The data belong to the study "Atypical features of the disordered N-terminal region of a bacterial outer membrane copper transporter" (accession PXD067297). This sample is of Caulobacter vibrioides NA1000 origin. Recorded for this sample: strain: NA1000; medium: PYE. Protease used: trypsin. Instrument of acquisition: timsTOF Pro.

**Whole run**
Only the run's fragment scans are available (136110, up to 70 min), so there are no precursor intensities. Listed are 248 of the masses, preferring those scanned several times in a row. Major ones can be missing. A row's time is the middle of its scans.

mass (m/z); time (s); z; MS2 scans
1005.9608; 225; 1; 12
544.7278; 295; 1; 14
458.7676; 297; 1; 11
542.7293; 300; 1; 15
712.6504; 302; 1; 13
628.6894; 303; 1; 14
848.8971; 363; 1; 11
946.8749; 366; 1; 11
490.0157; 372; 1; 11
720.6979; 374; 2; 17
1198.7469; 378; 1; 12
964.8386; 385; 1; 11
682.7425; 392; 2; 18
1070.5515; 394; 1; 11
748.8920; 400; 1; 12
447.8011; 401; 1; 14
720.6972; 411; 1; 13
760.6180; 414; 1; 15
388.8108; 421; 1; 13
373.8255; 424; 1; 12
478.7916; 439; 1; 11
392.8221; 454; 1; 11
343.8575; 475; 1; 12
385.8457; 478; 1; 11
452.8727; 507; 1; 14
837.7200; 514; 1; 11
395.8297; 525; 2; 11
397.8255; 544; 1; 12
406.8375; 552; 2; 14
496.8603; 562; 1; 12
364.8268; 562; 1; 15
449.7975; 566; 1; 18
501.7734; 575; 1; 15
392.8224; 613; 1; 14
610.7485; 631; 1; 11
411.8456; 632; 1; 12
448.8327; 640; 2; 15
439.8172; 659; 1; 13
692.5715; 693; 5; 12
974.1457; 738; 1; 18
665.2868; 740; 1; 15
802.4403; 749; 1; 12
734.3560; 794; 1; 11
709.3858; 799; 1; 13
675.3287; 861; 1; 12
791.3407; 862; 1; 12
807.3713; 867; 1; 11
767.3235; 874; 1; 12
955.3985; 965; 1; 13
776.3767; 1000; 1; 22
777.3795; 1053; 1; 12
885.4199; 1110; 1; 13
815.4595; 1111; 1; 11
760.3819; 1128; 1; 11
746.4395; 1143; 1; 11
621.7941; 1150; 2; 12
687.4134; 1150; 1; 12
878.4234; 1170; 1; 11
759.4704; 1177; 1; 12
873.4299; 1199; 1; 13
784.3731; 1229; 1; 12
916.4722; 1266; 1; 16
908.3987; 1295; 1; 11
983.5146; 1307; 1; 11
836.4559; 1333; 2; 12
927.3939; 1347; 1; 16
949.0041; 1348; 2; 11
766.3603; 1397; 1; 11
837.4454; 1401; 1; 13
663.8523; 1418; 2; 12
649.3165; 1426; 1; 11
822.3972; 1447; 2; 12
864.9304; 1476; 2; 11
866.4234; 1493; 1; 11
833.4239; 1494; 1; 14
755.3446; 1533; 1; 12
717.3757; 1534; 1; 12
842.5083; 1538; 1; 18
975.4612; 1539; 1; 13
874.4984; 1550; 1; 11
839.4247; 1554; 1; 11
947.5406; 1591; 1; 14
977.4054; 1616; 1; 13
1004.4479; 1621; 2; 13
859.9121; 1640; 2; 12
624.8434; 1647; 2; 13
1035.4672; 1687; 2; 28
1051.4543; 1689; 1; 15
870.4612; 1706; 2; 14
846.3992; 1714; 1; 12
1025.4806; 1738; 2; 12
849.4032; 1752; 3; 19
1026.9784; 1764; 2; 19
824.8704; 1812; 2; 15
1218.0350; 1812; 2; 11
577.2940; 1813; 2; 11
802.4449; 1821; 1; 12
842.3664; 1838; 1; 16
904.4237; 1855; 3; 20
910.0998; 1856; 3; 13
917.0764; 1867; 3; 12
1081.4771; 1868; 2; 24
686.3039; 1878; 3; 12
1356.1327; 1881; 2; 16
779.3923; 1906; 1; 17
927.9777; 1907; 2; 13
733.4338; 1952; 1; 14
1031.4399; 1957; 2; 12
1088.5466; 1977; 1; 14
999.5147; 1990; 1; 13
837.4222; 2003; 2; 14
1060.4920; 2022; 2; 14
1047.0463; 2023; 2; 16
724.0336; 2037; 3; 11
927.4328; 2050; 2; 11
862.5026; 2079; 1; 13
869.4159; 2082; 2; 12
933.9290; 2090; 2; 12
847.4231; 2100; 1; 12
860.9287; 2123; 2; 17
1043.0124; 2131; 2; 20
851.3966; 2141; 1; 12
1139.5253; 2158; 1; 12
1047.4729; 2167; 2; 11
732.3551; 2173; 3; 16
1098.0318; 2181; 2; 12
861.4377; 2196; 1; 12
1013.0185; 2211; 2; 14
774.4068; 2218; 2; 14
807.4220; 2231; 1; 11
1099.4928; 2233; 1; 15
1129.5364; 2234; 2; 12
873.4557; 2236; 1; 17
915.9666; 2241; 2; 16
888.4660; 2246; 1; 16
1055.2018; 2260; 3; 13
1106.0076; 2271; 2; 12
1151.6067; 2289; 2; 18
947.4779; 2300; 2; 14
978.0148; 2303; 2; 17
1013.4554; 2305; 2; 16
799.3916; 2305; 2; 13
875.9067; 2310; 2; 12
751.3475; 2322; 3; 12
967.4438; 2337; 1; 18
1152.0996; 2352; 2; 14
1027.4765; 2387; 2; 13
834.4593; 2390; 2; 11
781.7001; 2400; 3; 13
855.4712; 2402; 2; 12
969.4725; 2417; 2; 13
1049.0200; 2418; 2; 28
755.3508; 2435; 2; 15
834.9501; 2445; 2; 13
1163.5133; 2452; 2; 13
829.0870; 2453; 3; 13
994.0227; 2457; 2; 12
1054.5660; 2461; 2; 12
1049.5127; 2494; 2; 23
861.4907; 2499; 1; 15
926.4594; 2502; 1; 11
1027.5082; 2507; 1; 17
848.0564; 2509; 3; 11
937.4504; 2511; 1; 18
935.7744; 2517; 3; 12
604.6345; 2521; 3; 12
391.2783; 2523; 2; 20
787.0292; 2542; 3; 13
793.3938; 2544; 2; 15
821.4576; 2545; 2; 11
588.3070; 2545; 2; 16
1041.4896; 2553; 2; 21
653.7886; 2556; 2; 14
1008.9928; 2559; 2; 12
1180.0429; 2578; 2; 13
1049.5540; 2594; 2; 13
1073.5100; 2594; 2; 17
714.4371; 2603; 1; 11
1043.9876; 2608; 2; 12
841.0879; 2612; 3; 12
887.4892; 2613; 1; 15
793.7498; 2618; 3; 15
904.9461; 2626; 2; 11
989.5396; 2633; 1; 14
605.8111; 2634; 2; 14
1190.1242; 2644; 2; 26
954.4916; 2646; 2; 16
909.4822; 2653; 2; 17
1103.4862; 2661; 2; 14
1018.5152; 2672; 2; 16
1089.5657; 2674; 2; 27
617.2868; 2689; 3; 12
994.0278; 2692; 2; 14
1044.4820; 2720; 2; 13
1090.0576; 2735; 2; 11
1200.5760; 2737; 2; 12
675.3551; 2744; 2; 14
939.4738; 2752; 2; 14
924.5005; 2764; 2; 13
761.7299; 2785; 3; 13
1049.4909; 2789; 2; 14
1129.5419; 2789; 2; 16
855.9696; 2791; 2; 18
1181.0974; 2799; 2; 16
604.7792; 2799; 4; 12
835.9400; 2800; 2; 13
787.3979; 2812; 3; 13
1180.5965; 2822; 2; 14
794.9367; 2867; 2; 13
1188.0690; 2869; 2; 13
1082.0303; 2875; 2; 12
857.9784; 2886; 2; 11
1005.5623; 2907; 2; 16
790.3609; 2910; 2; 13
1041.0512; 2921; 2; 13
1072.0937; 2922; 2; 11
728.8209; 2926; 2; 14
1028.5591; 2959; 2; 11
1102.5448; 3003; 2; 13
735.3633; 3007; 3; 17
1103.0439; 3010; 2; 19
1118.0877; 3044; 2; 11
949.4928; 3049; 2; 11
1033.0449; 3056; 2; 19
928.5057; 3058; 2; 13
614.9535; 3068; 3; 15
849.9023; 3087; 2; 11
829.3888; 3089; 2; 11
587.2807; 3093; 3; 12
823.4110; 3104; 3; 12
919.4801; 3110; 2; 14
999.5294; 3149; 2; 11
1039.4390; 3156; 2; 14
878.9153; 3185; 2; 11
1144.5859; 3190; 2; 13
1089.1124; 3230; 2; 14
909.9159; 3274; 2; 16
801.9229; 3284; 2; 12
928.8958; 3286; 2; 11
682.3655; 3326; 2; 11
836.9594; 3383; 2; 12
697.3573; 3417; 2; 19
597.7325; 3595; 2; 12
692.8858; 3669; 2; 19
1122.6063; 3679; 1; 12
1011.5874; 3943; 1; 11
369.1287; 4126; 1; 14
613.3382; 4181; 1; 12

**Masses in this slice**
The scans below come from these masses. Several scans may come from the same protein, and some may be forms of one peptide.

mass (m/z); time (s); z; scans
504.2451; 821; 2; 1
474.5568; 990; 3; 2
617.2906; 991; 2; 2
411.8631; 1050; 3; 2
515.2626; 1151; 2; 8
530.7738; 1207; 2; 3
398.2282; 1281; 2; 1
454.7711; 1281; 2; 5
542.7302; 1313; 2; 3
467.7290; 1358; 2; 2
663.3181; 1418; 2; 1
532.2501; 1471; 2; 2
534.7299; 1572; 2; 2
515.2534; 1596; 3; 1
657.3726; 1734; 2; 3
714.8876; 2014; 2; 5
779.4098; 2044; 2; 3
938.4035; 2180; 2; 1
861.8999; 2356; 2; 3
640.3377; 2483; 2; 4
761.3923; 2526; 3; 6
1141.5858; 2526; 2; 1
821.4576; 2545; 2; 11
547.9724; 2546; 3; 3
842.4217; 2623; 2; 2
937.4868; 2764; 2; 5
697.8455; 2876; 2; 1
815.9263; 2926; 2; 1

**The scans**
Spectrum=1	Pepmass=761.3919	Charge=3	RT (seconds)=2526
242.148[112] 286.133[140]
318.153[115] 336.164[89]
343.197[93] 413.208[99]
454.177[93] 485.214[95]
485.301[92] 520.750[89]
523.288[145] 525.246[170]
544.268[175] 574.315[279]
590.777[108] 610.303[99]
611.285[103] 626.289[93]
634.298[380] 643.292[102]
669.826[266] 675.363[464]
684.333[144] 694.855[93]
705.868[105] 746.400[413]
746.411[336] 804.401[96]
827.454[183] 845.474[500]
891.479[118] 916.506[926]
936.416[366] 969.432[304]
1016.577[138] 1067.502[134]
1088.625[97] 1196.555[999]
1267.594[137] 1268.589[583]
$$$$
Peak labels: 1196.56 = b10, 916.51 = y10, 845.47 = y9, 675.36 = y7, 746.40 = y8, 634.30 = b11^2+, 969.43 = b8, 574.32 = y6, 827.45 = y9-H2O, 1267.59 = b11, 318.15 = int. PHT-H2O, 242.15 = int. AVA, 705.87 = y15-H2O^2+, 804.40 = b15^2+, 485.21 = b8^2+, 343.20 = int. AVAT, 336.16 = int. PHT
Peptide candidates:
1. FLPHTEEDVQAVAVATGLDAAK: 90%
Protein: Pyruvate, phosphate dikinase (CCNA_01538, A0A0H3C7L8)

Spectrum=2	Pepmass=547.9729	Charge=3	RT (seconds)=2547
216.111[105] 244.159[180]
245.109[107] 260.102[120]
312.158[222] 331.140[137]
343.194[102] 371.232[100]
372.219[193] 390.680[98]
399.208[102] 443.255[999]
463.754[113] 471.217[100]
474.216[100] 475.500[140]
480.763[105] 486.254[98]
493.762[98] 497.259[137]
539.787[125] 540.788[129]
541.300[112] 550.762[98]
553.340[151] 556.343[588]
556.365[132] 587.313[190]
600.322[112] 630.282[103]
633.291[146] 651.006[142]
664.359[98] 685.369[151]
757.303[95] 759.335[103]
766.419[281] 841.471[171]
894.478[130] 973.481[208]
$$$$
Peak labels: 443.26 = y5, 556.34 = b5, 973.48 = b10, 372.22 = y4, 244.16 = y2, 841.47 = y9
Peptide candidates:
1. IITIDGSTGDILAGAPK: 90%
Protein: Pyruvate, phosphate dikinase (CCNA_01538, A0A0H3C7L8)

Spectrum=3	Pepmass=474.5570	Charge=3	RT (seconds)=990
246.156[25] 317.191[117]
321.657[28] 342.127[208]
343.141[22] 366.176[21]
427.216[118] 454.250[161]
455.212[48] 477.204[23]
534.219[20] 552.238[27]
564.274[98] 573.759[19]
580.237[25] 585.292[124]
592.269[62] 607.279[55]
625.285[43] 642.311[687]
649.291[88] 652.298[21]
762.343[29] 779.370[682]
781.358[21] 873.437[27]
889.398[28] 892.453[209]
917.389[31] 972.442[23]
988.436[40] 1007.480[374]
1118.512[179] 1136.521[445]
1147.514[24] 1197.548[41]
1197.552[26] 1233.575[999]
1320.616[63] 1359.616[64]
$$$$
Peak labels: 1233.58 = y11, 642.31 = y6, 779.37 = y7, 1136.52 = y10, 1007.48 = y9, 892.45 = y8, 342.13 = int. PED, 1118.51 = y10-H2O, 454.25 = y4, 585.29 = y5, 317.19 = y3, 649.29 = int. PEDIHG, 1320.62 = y12, 592.27 = int. PEDIH, 455.21 = int. PEDI, 625.29 = b6-H2O, 762.34 = b7-H2O, 321.66 = y6^2+, 246.16 = y2, 366.18 = int. DIH, 652.30 = y12-NH3^2+
Peptide candidates:
1. TSPEDIHGMHAAR: 99%
Protein: Pyruvate, phosphate dikinase (CCNA_01538, A0A0H3C7L8)

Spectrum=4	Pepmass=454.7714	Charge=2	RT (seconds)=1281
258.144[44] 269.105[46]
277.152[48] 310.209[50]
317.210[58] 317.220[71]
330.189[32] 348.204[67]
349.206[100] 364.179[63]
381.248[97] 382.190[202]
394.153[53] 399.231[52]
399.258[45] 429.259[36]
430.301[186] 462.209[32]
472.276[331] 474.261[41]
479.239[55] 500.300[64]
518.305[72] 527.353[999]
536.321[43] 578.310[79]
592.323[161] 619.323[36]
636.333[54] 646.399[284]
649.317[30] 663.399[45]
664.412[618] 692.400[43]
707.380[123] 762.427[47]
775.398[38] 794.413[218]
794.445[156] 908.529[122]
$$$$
Peak labels: 527.35 = y5, 664.41 = y6, 382.19 = b3, 430.30 = y4, 592.32 = b5, 908.53 = prec, 381.25 = int. PLVA, 317.22 = y3, 348.20 = int. HPL, 364.18 = b3-H2O, 479.24 = b4, 310.21 = int. PLV, 762.43 = b7, 269.11 = int. MH
Peptide candidates:
1. IMHPLVAK: 99%
Protein: Pyruvate, phosphate dikinase (CCNA_01538, A0A0H3C7L8)

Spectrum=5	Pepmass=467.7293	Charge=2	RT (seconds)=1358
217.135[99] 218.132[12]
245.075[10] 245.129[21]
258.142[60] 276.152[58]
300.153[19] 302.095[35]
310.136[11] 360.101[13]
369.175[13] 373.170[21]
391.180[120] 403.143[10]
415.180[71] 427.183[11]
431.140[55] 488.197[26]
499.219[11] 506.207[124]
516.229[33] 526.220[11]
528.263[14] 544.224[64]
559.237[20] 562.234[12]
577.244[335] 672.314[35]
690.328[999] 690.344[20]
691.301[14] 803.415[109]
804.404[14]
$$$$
Peak labels: 690.33 = y6, 577.24 = y5, 506.21 = y4, 391.18 = y3, 803.42 = y7, 217.14 = a2, 415.18 = int. LADD, 258.14 = y2-H2O, 276.15 = y2, 431.14 = int. ADDE, 302.10 = int. ADD, 672.31 = y6-H2O, 488.20 = y4-H2O, 245.13 = b2, 373.17 = y3-H2O, 559.24 = y5-H2O, 300.15 = int. LAD, 360.10 = int. DDE, 245.08 = int. DE
Peptide candidates:
1. MILADDEK: 99%
Protein: Pyruvate, phosphate dikinase (CCNA_01538, A0A0H3C7L8)

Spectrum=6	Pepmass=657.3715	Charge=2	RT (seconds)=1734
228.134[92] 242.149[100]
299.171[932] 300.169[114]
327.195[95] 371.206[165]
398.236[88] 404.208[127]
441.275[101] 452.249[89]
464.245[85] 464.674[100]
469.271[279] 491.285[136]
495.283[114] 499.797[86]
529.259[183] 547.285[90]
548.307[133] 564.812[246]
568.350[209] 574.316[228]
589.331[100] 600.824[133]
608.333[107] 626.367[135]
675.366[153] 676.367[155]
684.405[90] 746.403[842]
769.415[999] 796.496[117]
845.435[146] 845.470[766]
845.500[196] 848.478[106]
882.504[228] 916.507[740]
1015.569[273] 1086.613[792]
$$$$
Compared with scan 1, the neutral mass is about 968.43 Da lighter. The peaks in common include that scan's y6, y7, y8, y9 and y10. Moved by the same mass: that scan's b10 to 228.13 (b2 here), b11 to 299.17 (b3 here).
Peak labels: 299.17 = b3, 746.40 = y8, 1086.61 = y12, 845.47 = y9, 916.51 = y10, 469.27 = b5, 1015.57 = y11, 574.32 = y6, 568.35 = b6, 675.37 = y7, 404.21 = y4, 242.15 = int. AVA, 228.13 = b2, 452.25 = b5-NH3, 398.24 = b4
Peptide candidates:
1. VQAVAVATGLDAAK: 99%
Protein: Pyruvate, phosphate dikinase (CCNA_01538, A0A0H3C7L8)

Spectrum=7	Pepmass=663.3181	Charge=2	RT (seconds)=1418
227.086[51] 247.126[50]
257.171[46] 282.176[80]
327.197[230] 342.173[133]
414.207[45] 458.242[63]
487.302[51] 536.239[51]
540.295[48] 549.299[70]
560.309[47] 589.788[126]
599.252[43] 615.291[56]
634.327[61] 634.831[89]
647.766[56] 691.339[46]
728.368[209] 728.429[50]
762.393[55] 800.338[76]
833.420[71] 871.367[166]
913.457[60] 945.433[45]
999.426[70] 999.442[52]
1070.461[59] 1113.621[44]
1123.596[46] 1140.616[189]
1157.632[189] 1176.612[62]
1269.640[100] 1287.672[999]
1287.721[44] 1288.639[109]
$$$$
Peak labels: 327.20 = b4, 728.37 = b8, 1140.62 = b12, 871.37 = y8, 342.17 = int. AAAQ, 800.34 = y7, 999.43 = y9, 913.46 = b10, 1070.46 = y10, 1123.60 = b12-NH3
Peptide candidates:
1. LAAAQAAMANKVE with a potassium ion in place of a proton (+37.956 Da); the site is not settled: 90%
Protein: Pyruvate, phosphate dikinase (CCNA_01538, A0A0H3C7L8)

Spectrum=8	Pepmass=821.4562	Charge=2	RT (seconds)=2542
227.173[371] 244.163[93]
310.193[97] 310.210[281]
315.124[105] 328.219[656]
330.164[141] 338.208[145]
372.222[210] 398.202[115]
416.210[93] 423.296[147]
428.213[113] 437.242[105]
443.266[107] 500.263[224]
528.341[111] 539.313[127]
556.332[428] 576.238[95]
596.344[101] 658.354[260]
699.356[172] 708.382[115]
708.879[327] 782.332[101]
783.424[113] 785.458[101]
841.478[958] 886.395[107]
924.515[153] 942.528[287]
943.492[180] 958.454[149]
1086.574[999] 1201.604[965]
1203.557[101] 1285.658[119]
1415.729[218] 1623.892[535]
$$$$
The same neutral mass as scan 2, at another charge and at about the same time. The peaks in common include scan 2's b5, y2, y4, y5 and y9.
Peak labels: 1086.57 = b11, 1201.60 = y13, 841.48 = y9, 328.22 = b3, 556.33 = b5, 227.17 = b2, 942.53 = y10, 310.21 = b3-H2O, 1415.73 = y15, 372.22 = y4, 699.36 = y15-H2O^2+, 924.52 = y10-H2O, 423.30 = b4-H2O, 330.16 = int. TID, 539.31 = y6-NH3, 708.38 = y15^2+, 783.42 = b8-H2O, 528.34 = a5, 443.27 = y5, 244.16 = y2
Peptide candidates:
1. IITIDGSTGDILAGAPK: 99%
Protein: Pyruvate, phosphate dikinase (CCNA_01538, A0A0H3C7L8)

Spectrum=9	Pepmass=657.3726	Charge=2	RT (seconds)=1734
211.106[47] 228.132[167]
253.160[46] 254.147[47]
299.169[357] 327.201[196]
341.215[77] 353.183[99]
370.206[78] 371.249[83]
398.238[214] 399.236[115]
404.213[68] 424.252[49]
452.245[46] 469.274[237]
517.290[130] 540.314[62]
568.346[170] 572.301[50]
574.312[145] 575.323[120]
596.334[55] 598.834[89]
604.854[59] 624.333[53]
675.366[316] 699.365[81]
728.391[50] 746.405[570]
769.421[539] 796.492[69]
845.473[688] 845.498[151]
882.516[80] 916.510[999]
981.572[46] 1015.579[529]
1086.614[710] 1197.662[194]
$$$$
Same precursor as scan 6 and at about the same time. Shared peaks include that scan's y4, y6, y7, y8, y9, y10, y11 and y12.
Peak labels: 916.51 = y10, 1086.61 = y12, 845.47 = y9, 746.41 = y8, 1015.58 = y11, 299.17 = b3, 675.37 = y7, 469.27 = b5, 398.24 = b4, 1197.66 = y13-NH3, 568.35 = b6, 228.13 = b2, 574.31 = y6, 517.29 = y5, 598.83 = y13-H2O^2+, 370.21 = int. QAVA, 341.22 = int. AVAV, 404.21 = y4, 728.39 = y8-H2O, 211.11 = b2-NH3, 452.25 = b5-NH3
Peptide candidates:
1. VQAVAVATGLDAAK: 99%
Protein: Pyruvate, phosphate dikinase (CCNA_01538, A0A0H3C7L8)

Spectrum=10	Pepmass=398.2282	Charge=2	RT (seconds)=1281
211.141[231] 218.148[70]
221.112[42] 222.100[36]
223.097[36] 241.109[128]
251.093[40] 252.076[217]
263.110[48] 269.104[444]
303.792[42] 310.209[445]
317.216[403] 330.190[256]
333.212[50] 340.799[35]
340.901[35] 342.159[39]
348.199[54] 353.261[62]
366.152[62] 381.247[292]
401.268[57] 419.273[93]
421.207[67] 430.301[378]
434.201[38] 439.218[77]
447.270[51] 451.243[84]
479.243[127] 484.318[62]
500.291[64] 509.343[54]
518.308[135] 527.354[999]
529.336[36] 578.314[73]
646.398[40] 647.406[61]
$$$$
Compared with scan 4, the neutral mass is about 113.09 Da lighter. Shared peaks include scan 4's y3, y4 and y5. Moved by the same mass: that scan's b3 to 269.10 (b2 here), b4 to 366.15 (b3 here), b5 to 479.24 (b4 here).
Peak labels: 527.35 = y5, 310.21 = int. PLV, 269.10 = b2, 317.22 = y3, 430.30 = y4, 381.25 = int. PLVA, 211.14 = int. PL, 241.11 = a2, 479.24 = b4, 451.24 = a4, 578.31 = b5, 218.15 = y2, 366.15 = b3, 348.20 = int. HPL, 447.27 = int. HPLV, 251.09 = b2-H2O
Peptide candidates:
1. MHPLVAK: 90%
Protein: Pyruvate, phosphate dikinase (CCNA_01538, A0A0H3C7L8)

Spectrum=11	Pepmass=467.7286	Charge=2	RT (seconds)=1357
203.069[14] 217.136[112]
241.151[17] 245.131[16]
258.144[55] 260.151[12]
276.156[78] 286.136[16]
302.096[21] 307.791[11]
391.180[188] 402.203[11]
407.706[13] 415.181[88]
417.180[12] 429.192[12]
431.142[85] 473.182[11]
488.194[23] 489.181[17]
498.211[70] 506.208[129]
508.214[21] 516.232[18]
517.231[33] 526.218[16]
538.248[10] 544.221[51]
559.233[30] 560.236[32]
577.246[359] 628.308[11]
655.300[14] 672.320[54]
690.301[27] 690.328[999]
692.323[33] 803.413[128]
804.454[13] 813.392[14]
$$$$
The same precursor as scan 5 and at about the same time. Recurring here: that scan's b2, y2, y3, y4, y5, y6 and y7.
Peak labels: 690.33 = y6, 577.25 = y5, 391.18 = y3, 506.21 = y4, 803.41 = y7, 217.14 = a2, 415.18 = int. LADD, 431.14 = int. ADDE, 276.16 = y2, 258.14 = y2-H2O, 672.32 = y6-H2O, 559.23 = y5-H2O, 488.19 = y4-H2O, 302.10 = int. ADD, 489.18 = y4-NH3, 245.13 = b2
Peptide candidates:
1. MILADDEK: 99%
Protein: Pyruvate, phosphate dikinase (CCNA_01538, A0A0H3C7L8)

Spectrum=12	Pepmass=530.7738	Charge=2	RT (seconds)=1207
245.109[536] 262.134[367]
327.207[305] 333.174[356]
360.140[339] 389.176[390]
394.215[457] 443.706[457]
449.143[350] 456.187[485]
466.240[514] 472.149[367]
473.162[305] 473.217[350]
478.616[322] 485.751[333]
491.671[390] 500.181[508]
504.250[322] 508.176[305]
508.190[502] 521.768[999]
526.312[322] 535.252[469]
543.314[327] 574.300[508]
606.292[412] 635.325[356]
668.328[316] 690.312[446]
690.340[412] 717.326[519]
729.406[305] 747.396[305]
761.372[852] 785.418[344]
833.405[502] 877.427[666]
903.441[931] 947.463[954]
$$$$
Peak labels: 521.77 = prec-H2O^2+, 947.46 = y10, 245.11 = y2-NH3, 717.33 = y7-NH3, 535.25 = y5, 606.29 = y6, 333.17 = y3, 327.21 = b4
Peptide candidates:
1. LAAAQAAMAN[+0.9840]K: 80%
Protein: Pyruvate, phosphate dikinase (CCNA_01538, A0A0H3C7L8), if the peptide is right

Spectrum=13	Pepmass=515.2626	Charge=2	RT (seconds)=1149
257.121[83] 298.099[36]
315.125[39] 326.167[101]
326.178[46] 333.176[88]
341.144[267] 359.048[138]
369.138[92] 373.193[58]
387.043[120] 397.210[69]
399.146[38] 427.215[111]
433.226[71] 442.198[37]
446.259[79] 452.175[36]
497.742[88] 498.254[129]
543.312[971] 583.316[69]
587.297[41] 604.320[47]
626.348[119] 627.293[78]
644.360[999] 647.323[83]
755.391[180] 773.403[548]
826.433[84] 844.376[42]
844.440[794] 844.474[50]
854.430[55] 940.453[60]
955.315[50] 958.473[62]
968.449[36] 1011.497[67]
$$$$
Peak labels: 644.36 = y6, 543.31 = y5, 844.44 = y8, 773.40 = y7, 755.39 = y7-H2O, 626.35 = y6-H2O, 427.22 = int. TPLD, 369.14 = b4-NH3, 333.18 = y3, 826.43 = y8-H2O, 257.12 = b3, 446.26 = y4, 397.21 = int. PLDA, 958.47 = y9
Peptide candidates:
1. ANAETPLDAK: 99%
Protein: Pyruvate, phosphate dikinase (CCNA_01538, A0A0H3C7L8)

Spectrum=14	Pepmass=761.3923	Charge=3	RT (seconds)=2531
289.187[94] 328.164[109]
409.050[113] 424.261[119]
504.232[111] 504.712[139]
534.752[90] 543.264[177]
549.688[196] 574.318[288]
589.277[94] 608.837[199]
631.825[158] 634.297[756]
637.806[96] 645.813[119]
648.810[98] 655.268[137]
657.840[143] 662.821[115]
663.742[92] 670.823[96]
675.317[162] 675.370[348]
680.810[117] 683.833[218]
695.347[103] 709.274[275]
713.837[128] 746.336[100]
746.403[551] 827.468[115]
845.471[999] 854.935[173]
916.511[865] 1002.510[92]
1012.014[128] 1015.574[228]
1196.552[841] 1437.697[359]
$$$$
The same precursor as scan 1 and at about the same time. Recurring here: that scan's b10, b11^2+, y6, y7, y8, y9 and y10.
Peak labels: 845.47 = y9, 916.51 = y10, 1196.55 = b10, 634.30 = b11^2+, 746.40 = y8, 1437.70 = b13, 675.37 = y7, 574.32 = y6, 709.27 = int. PHTEED, 1015.57 = y11, 683.83 = b12^2+, 854.94 = b16^2+, 675.32 = b12-NH3^2+, 827.47 = y9-H2O, 289.19 = y3, 1002.51 = y20-H2O^2+, 534.75 = b9^2+
Peptide candidates:
1. FLPHTEEDVQAVAVATGLDAAK: 90%
Protein: Pyruvate, phosphate dikinase (CCNA_01538, A0A0H3C7L8)

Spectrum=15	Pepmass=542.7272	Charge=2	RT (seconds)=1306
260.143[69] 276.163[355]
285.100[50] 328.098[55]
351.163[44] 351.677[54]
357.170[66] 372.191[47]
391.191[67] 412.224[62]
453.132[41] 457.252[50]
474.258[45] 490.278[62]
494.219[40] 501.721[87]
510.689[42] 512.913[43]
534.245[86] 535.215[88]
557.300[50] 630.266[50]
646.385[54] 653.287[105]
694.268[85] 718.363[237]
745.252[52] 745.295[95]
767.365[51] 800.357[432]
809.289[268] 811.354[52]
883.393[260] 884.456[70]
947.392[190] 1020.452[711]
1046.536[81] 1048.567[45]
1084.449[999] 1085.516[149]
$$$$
Peak labels: 1084.45 = prec, 800.36 = y6, 276.16 = y2, 809.29 = b6, 883.39 = y7-CH4SO, 947.39 = y7, 653.29 = y5, 745.30 = b6-CH4SO, 694.27 = b5, 391.19 = y3, 285.10 = b2, 630.27 = b5-CH4SO
Peptide candidates:
1. HM[+15.9949]FFDDTR: 99%
Protein: Pyruvate, phosphate dikinase (CCNA_01538, A0A0H3C7L8)

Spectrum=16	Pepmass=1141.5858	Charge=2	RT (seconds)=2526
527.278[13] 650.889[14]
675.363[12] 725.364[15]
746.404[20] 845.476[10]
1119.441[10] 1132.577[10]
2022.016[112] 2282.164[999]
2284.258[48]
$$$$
The same neutral mass as scan 14, in a different charge state and at about the same time. The peaks in common include that scan's y7, y8 and y9.
Peak labels: 2282.16 = prec, 2022.02 = y20, 746.40 = y8, 725.36 = b6, 675.36 = y7, 1132.58 = prec-H2O^2+, 845.48 = y9
Peptide candidates:
1. FLPHTEEDVQAVAVATGLDAAK: 60%
Protein: Pyruvate, phosphate dikinase (CCNA_01538, A0A0H3C7L8), if the peptide is right

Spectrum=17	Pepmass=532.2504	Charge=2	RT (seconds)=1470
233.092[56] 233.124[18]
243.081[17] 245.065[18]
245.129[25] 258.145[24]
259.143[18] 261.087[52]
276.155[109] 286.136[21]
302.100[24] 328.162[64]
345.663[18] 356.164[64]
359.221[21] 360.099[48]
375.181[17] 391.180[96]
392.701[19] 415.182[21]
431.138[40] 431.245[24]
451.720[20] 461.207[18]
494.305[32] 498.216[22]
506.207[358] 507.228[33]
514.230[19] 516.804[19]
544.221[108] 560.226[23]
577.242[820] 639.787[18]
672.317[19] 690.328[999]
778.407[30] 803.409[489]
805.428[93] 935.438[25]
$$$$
Against scan 5, this peptide measures about 129.04 Da heavier. Recurring here: scan 5's y2, y3, y4, y5, y6 and y7.
Peak labels: 690.33 = y6, 577.24 = y5, 803.41 = y7, 506.21 = y4, 276.16 = y2, 391.18 = y3, 356.16 = b3-H2O, 233.09 = a2, 261.09 = b2, 360.10 = int. DDE, 431.14 = int. ADDE, 245.13 = int. MI, 258.15 = y2-H2O, 415.18 = int. LADD, 672.32 = y6-H2O, 345.66 = y6^2+, 243.08 = b2-H2O
Peptide candidates:
1. EMILADDEK: 99%
Protein: Pyruvate, phosphate dikinase (CCNA_01538, A0A0H3C7L8)

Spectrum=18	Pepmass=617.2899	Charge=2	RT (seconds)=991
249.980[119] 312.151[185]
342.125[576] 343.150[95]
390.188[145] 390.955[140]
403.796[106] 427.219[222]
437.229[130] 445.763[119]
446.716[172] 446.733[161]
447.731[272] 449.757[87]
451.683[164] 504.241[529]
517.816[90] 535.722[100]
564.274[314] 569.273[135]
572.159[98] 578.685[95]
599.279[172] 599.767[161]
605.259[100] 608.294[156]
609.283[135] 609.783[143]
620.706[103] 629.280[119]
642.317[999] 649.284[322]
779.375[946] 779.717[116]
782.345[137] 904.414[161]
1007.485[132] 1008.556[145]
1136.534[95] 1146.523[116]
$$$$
Compared with scan 3, the neutral mass is about 188.08 Da lighter. Shared peaks include scan 3's y6, y7, y9 and y10.
Peak labels: 642.32 = y6, 779.38 = y7, 342.13 = b3, 504.24 = y9^2+, 649.28 = b6, 446.73 = y8^2+, 608.29 = prec-H2O^2+, 390.19 = y7^2+, 1007.49 = y9, 437.23 = y4-NH3, 1136.53 = y10
Peptide candidates:
1. PEDIHGMHAAR: 99%
Protein: Pyruvate, phosphate dikinase (CCNA_01538, A0A0H3C7L8)

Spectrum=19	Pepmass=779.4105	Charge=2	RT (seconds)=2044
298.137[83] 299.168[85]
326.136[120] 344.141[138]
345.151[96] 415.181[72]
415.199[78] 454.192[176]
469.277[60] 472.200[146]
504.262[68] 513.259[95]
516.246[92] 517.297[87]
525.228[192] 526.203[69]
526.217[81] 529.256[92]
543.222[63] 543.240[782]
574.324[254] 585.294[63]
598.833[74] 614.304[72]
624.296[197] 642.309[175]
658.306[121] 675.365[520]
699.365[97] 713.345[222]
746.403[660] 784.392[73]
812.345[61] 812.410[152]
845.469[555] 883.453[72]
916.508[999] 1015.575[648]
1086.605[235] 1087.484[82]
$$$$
Against scan 9, this peptide measures about 244.08 Da heavier. The peaks in common include that scan's y5, y6, y7, y8, y9, y10, y11 and y12. Shifted by that mass: scan 9's b2 to 472.20 (b4 here), b3 to 543.24 (b5 here), b4 to 642.31 (b6 here), b5 to 713.35 (b7 here), b6 to 812.41 (b8 here).
Peak labels: 916.51 = y10, 543.24 = b5, 746.40 = y8, 1015.58 = y11, 845.47 = y9, 675.37 = y7, 574.32 = y6, 1086.61 = y12, 713.35 = b7, 624.30 = b6-H2O, 525.23 = b5-H2O, 454.19 = b4-H2O, 642.31 = b6, 812.41 = b8, 472.20 = b4, 344.14 = b3, 326.14 = b3-H2O, 517.30 = y5, 299.17 = int. VQA, 526.22 = b5-NH3, 598.83 = y13-H2O^2+, 883.45 = b9
Peptide candidates:
1. EDVQAVAVATGLDAAK: 99%
Protein: Pyruvate, phosphate dikinase (CCNA_01538, A0A0H3C7L8)

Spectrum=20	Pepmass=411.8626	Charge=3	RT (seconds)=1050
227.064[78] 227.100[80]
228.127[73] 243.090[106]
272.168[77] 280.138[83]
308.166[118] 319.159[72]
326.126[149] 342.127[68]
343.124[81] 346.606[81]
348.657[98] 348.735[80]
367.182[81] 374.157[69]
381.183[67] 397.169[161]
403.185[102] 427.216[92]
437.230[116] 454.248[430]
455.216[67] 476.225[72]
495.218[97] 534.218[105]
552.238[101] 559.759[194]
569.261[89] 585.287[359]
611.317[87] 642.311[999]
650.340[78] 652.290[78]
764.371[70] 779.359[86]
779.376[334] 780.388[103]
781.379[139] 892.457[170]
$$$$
Same neutral mass as scan 18, at another charge. Recurring here: scan 18's b3, y6 and y7.
Peak labels: 642.31 = y6, 454.25 = y4, 585.29 = y5, 779.38 = y7, 559.76 = y10-H2O^2+, 892.46 = y8, 326.13 = int. HGM, 437.23 = y4-NH3, 495.22 = int. EDIH, 427.22 = a4, 280.14 = int. HAA, 227.10 = b2, 342.13 = b3, 455.22 = b4
Peptide candidates:
1. PEDIHGMHAAR: 99%
Protein: Pyruvate, phosphate dikinase (CCNA_01538, A0A0H3C7L8)

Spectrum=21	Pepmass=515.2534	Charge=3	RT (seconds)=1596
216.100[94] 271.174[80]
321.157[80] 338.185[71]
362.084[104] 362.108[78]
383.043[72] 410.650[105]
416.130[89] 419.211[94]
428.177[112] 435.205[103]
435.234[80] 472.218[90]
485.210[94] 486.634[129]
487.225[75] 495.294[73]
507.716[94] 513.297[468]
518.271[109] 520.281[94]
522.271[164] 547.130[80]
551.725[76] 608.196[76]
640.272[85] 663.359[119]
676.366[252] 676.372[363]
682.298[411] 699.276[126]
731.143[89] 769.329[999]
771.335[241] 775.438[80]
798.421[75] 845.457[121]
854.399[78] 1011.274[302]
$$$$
Peak labels: 769.33 = y6, 513.30 = b5, 682.30 = y5, 676.37 = b6, 522.27 = y4, 507.72 = y8-NH3^2+, 321.16 = y2-NH3, 435.23 = y3, 775.44 = b7, 495.29 = b5-H2O, 338.19 = y2
Peptide candidates:
1. KVGLDYVSC[+57.0215]SPYR: 99%
Protein: Pyruvate, phosphate dikinase (CCNA_01538, A0A0H3C7L8)

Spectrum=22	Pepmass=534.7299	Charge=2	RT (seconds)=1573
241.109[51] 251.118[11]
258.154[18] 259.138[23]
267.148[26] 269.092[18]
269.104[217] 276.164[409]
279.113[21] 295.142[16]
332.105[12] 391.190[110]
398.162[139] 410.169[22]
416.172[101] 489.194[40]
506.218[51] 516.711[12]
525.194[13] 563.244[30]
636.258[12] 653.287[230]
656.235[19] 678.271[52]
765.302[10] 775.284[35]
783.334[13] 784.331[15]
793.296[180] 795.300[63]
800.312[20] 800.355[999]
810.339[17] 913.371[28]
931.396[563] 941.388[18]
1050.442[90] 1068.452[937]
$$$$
Compared with scan 15, the neutral mass is about 15.99 Da lighter. Shared peaks include that scan's y2, y3, y5 and y6. Shifted by that mass: scan 15's b2 to 269.10, b5 to 678.27, b6 to 793.30, y7 to 931.40.
Peak labels: 800.36 = y6, 1068.45 = prec, 931.40 = y7, 276.16 = y2, 653.29 = y5, 269.10 = b2, 793.30 = b6, 398.16 = b3-H2O, 391.19 = y3, 416.17 = b3, 678.27 = b5, 506.22 = y4, 241.11 = a2, 489.19 = y4-NH3, 775.28 = b6-H2O, 563.24 = b4, 913.37 = y7-H2O, 267.15 = int. FF-CO, 259.14 = y2-NH3, 410.17 = int. FFD, 258.15 = y2-H2O, 295.14 = int. FF, 783.33 = y6-NH3, 525.19 = int. FFDD, 636.26 = y5-NH3, 332.11 = int. DDT, 765.30 = a6
Peptide candidates:
1. HMFFDDTR: 99%
Protein: Pyruvate, phosphate dikinase (CCNA_01538, A0A0H3C7L8)

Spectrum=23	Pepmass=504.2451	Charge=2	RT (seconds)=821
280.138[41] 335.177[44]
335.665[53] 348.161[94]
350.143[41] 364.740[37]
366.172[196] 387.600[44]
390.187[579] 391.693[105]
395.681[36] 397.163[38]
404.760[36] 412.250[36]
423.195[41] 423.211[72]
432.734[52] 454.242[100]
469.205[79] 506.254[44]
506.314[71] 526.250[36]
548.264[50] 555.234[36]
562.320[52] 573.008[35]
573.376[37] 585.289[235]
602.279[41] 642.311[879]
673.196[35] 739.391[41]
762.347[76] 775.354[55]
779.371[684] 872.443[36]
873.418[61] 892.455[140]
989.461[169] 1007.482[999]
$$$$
Compared with scan 18, the neutral mass is about 226.09 Da lighter. Recurring here: scan 18's y6, y7 and y7^2+. Moved by the same mass: scan 18's b6 to 423.20 (b4 here).
Peak labels: 1007.48 = prec, 642.31 = y6, 779.37 = y7, 390.19 = y7^2+, 585.29 = y5, 366.17 = b3, 892.46 = y8, 348.16 = b3-H2O, 423.20 = b4, 280.14 = int. HAA, 397.16 = int. GMHA
Peptide candidates:
1. DIHGMHAAR: 99%
Protein: Pyruvate, phosphate dikinase (CCNA_01538, A0A0H3C7L8)

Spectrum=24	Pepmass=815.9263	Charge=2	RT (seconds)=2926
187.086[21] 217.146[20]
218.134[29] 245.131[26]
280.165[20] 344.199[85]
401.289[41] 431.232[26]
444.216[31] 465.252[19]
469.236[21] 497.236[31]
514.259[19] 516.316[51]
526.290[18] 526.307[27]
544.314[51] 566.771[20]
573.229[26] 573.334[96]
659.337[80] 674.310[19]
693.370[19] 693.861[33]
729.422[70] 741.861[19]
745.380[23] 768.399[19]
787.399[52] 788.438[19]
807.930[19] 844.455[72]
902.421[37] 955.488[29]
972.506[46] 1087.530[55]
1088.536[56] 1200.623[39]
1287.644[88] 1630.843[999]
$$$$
Peak labels: 1630.84 = prec, 573.33 = y5, 1287.64 = y12, 344.20 = b3, 659.34 = b6, 844.46 = y8, 729.42 = y7, 1088.54 = y10 isotope, 1087.53 = y10, 787.40 = b7, 544.31 = b5, 516.32 = y4, 972.51 = y9, 401.29 = y3, 1200.62 = y11, 902.42 = b8, 693.86 = y13^2+, 955.49 = y9-NH3, 526.31 = b5-H2O, 431.23 = b4, 245.13 = b2
Peptide candidates:
1. PFVSLDQDGVGDLIR: 99%
Protein: Pyruvate, phosphate dikinase (CCNA_01538, A0A0H3C7L8)

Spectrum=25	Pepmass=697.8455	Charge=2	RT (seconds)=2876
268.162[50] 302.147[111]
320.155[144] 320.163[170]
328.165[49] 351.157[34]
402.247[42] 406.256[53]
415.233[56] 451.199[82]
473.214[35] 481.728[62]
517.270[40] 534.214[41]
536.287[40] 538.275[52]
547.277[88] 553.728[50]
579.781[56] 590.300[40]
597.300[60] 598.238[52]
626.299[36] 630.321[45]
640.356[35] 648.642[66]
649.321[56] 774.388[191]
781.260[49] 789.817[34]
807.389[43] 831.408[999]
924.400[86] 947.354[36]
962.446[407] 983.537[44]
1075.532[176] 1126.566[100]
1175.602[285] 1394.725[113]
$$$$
Peak labels: 831.41 = y7, 962.45 = y8, 774.39 = y6, 1075.53 = y9, 320.16 = b3, 302.15 = b3-H2O, 481.73 = y8^2+, 415.23 = b4-H2O, 579.78 = y10-H2O^2+, 538.28 = y9^2+, 807.39 = b7, 402.25 = y3, 517.27 = y4, 473.21 = y8-NH3^2+
Peptide candidates:
1. FATLMGWADQVR: 99%
Protein: Pyruvate, phosphate dikinase (CCNA_01538, A0A0H3C7L8)

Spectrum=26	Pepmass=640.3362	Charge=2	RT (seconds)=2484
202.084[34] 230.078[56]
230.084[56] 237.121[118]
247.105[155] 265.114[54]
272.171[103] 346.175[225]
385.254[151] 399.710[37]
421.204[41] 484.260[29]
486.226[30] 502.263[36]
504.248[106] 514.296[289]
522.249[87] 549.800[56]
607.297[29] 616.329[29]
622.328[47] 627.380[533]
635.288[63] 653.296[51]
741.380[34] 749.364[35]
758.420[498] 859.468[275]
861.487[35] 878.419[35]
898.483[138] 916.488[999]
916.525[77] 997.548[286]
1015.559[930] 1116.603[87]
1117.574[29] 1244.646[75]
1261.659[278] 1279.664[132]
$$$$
Peak labels: 916.49 = y8, 1015.56 = y9, 627.38 = y5, 758.42 = y6, 514.30 = y4, 997.55 = y9-H2O, 859.47 = y7, 346.18 = b3-H2O, 247.11 = b2-H2O, 385.25 = y3, 898.48 = y8-H2O, 1279.66 = prec, 237.12 = a2, 504.25 = b5-H2O, 272.17 = y2, 1116.60 = y10, 522.25 = b5, 635.29 = b6-H2O, 549.80 = y10-H2O^2+, 265.11 = b2, 653.30 = b6, 421.20 = b4
Peptide candidates:
1. YTVGTMIELPR: 99%
Protein: Pyruvate, phosphate dikinase (CCNA_01538, A0A0H3C7L8)

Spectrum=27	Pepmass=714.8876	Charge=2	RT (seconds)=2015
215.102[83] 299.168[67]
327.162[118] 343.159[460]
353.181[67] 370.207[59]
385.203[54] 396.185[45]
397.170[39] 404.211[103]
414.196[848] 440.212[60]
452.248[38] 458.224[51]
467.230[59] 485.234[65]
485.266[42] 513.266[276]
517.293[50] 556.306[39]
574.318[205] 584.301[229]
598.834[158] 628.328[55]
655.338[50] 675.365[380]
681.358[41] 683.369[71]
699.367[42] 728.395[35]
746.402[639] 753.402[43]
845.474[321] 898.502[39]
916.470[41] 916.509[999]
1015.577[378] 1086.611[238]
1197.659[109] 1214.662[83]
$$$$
Against scan 9, the neutral mass is about 115.03 Da heavier. Recurring here: that scan's y5, y6, y7, y8, y9, y10, y11 and y12. Moved by the same mass: that scan's b2 to 343.16 (b3 here), b3 to 414.20 (b4 here), b4 to 513.27 (b5 here), b5 to 584.30 (b6 here), b6 to 683.37 (b7 here).
Peak labels: 916.51 = y10, 414.20 = b4, 746.40 = y8, 343.16 = b3, 675.37 = y7, 1015.58 = y11, 845.47 = y9, 513.27 = b5, 1086.61 = y12, 584.30 = b6, 574.32 = y6, 598.83 = y13-H2O^2+, 404.21 = y4, 215.10 = b2, 1214.66 = y13, 683.37 = b7, 299.17 = int. VQA, 370.21 = int. QAVA, 517.29 = y5, 396.19 = b4-H2O, 485.27 = a5, 898.50 = y10-H2O, 397.17 = b4-NH3, 556.31 = y6-H2O, 728.40 = y8-H2O
Peptide candidates:
1. DVQAVAVATGLDAAK: 99%
Protein: Pyruvate, phosphate dikinase (CCNA_01538, A0A0H3C7L8)

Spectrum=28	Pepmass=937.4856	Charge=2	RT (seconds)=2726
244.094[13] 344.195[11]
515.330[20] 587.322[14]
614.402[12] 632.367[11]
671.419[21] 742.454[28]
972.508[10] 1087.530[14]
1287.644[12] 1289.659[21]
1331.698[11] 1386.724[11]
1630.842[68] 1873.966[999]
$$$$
Relative to scan 24, the neutral mass is about 243.12 Da heavier. The peaks in common include that scan's y9, y10 and y12. Shifted by that mass: scan 24's b3 to 587.32 (b5 here).
Peak labels: 1873.97 = prec, 1630.84 = y15, 587.32 = b5, 1087.53 = y10, 1287.64 = y12, 1386.72 = y13, 972.51 = y9
Peptide candidates:
1. KDPFVSLDQDGVGDLIR: 90%
Protein: Pyruvate, phosphate dikinase (CCNA_01538, A0A0H3C7L8)

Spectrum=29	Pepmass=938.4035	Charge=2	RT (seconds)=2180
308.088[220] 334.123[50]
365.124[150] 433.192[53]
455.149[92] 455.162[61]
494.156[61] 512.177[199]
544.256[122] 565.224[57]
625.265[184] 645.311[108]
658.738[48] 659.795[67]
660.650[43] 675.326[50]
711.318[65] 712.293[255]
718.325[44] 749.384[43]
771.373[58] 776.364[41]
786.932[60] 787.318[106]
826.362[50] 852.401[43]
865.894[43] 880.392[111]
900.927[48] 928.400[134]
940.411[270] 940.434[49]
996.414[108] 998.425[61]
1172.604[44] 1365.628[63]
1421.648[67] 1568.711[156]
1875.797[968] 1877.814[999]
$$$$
Peak labels: 1875.80 = prec, 712.29 = y6, 308.09 = y2, 512.18 = y4, 625.27 = y5, 1568.71 = b16, 365.12 = int. GFC[+57.0215], 880.39 = y8, 996.41 = b10, 1421.65 = b15, 711.32 = b15^2+, 455.16 = y3
Peptide candidates:
1. LGIC[+57.0215]GEHGGDPASIGFC[+57.0215]E: 90%
Protein: Pyruvate, phosphate dikinase (CCNA_01538, A0A0H3C7L8)

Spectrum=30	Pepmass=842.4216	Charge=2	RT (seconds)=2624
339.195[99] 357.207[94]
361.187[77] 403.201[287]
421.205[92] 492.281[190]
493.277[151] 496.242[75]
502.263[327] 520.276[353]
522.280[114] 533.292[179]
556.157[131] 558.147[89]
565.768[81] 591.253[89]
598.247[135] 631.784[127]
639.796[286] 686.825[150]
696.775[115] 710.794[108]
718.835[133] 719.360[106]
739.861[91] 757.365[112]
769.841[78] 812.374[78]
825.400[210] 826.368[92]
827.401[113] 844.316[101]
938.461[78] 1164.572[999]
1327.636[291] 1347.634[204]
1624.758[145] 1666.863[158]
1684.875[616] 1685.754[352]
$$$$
Peak labels: 1164.57 = y9, 520.28 = b5, 502.26 = b5-H2O, 1327.64 = y10, 825.40 = y6, 492.28 = a5, 533.29 = y4, 757.37 = y12^2+, 357.21 = b4, 938.46 = y7
Peptide candidates:
1. LGVSYPEIYEMQVR: 90%
Protein: Pyruvate, phosphate dikinase (CCNA_01538, A0A0H3C7L8)

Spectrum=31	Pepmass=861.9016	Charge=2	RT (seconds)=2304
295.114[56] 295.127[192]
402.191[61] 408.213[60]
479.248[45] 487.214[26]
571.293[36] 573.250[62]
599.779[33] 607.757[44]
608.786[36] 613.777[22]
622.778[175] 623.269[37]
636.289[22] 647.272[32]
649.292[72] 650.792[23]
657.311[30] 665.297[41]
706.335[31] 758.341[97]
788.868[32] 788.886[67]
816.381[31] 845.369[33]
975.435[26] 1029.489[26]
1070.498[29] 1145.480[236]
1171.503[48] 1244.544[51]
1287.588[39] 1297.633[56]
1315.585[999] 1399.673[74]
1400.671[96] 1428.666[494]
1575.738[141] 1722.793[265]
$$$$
Peak labels: 1315.59 = b14, 1428.67 = b15, 1722.79 = prec, 1145.48 = b12, 295.13 = y2, 622.78 = b13^2+, 1575.74 = b16, 758.34 = b7, 1400.67 = a15, 649.29 = b14-H2O^2+, 573.25 = b12^2+, 402.19 = b4, 408.21 = y3, 1244.54 = b13, 479.25 = y4, 1287.59 = a14, 845.37 = b8, 487.21 = b10^2+, 613.78 = b13-H2O^2+
Peptide candidates:
1. GMGRPC[+57.0215]VSGAGDVAIFE: 99%
Protein: Pyruvate, phosphate dikinase (CCNA_01538, A0A0H3C7L8)

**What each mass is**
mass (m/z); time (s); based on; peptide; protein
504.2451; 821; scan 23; DIHGMHAAR; Pyruvate, phosphate dikinase (A0A0H3C7L8)
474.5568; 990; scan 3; TSPEDIHGMHAAR; Pyruvate, phosphate dikinase (A0A0H3C7L8)
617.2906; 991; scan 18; PEDIHGMHAAR; Pyruvate, phosphate dikinase (A0A0H3C7L8)
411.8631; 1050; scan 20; PEDIHGMHAAR; Pyruvate, phosphate dikinase (A0A0H3C7L8)
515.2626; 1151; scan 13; ANAETPLDAK; Pyruvate, phosphate dikinase (A0A0H3C7L8)
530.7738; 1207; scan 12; LAAAQAAMAN[+0.9840]K (uncertain); Pyruvate, phosphate dikinase (A0A0H3C7L8), if the peptide is right
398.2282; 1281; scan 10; MHPLVAK; Pyruvate, phosphate dikinase (A0A0H3C7L8)
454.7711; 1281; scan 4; IMHPLVAK; Pyruvate, phosphate dikinase (A0A0H3C7L8)
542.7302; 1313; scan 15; HM[+15.9949]FFDDTR; Pyruvate, phosphate dikinase (A0A0H3C7L8)
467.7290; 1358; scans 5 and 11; MILADDEK; Pyruvate, phosphate dikinase (A0A0H3C7L8)
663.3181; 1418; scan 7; LAAAQAAMANKVE, carrying a potassium ion in place of a proton (+37.956 Da) at an undetermined site; Pyruvate, phosphate dikinase (A0A0H3C7L8)
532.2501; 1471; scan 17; EMILADDEK; Pyruvate, phosphate dikinase (A0A0H3C7L8)
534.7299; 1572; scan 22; HMFFDDTR; Pyruvate, phosphate dikinase (A0A0H3C7L8)
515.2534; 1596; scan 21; KVGLDYVSC[+57.0215]SPYR; Pyruvate, phosphate dikinase (A0A0H3C7L8)
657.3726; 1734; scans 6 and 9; VQAVAVATGLDAAK; Pyruvate, phosphate dikinase (A0A0H3C7L8)
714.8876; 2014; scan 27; DVQAVAVATGLDAAK; Pyruvate, phosphate dikinase (A0A0H3C7L8)
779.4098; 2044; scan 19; EDVQAVAVATGLDAAK; Pyruvate, phosphate dikinase (A0A0H3C7L8)
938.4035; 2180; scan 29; LGIC[+57.0215]GEHGGDPASIGFC[+57.0215]E; Pyruvate, phosphate dikinase (A0A0H3C7L8)
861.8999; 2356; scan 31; GMGRPC[+57.0215]VSGAGDVAIFE; Pyruvate, phosphate dikinase (A0A0H3C7L8)
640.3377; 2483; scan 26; YTVGTMIELPR; Pyruvate, phosphate dikinase (A0A0H3C7L8)
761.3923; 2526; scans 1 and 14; FLPHTEEDVQAVAVATGLDAAK; Pyruvate, phosphate dikinase (A0A0H3C7L8)
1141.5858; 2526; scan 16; FLPHTEEDVQAVAVATGLDAAK (uncertain); Pyruvate, phosphate dikinase (A0A0H3C7L8), if the peptide is right
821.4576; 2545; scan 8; IITIDGSTGDILAGAPK; Pyruvate, phosphate dikinase (A0A0H3C7L8)
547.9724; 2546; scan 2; IITIDGSTGDILAGAPK; Pyruvate, phosphate dikinase (A0A0H3C7L8)
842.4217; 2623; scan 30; LGVSYPEIYEMQVR; Pyruvate, phosphate dikinase (A0A0H3C7L8)
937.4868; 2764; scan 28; KDPFVSLDQDGVGDLIR; Pyruvate, phosphate dikinase (A0A0H3C7L8)
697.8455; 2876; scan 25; FATLMGWADQVR; Pyruvate, phosphate dikinase (A0A0H3C7L8)
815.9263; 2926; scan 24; PFVSLDQDGVGDLIR; Pyruvate, phosphate dikinase (A0A0H3C7L8)

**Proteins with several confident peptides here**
- Scans 1, 2, 3, 4, 5, 6, 7, 8, 9, 10, 11, 13, 14, 15, 17, 18, 19, 20, 21, 22, 23, 24, 25, 26, 27, 28, 29, 30 and 31: 23 peptides of Pyruvate, phosphate dikinase (CCNA_01538, A0A0H3C7L8). These scans cover residues 451-463, 482-498, 515-531, 541-552, 558-567, 584-591, 597-605, 646-667, 689-702, 723-730, 758-768, 817-833, 848-878 and 884-896 of its 896 residues. Scans 12 and 16 may belong here too.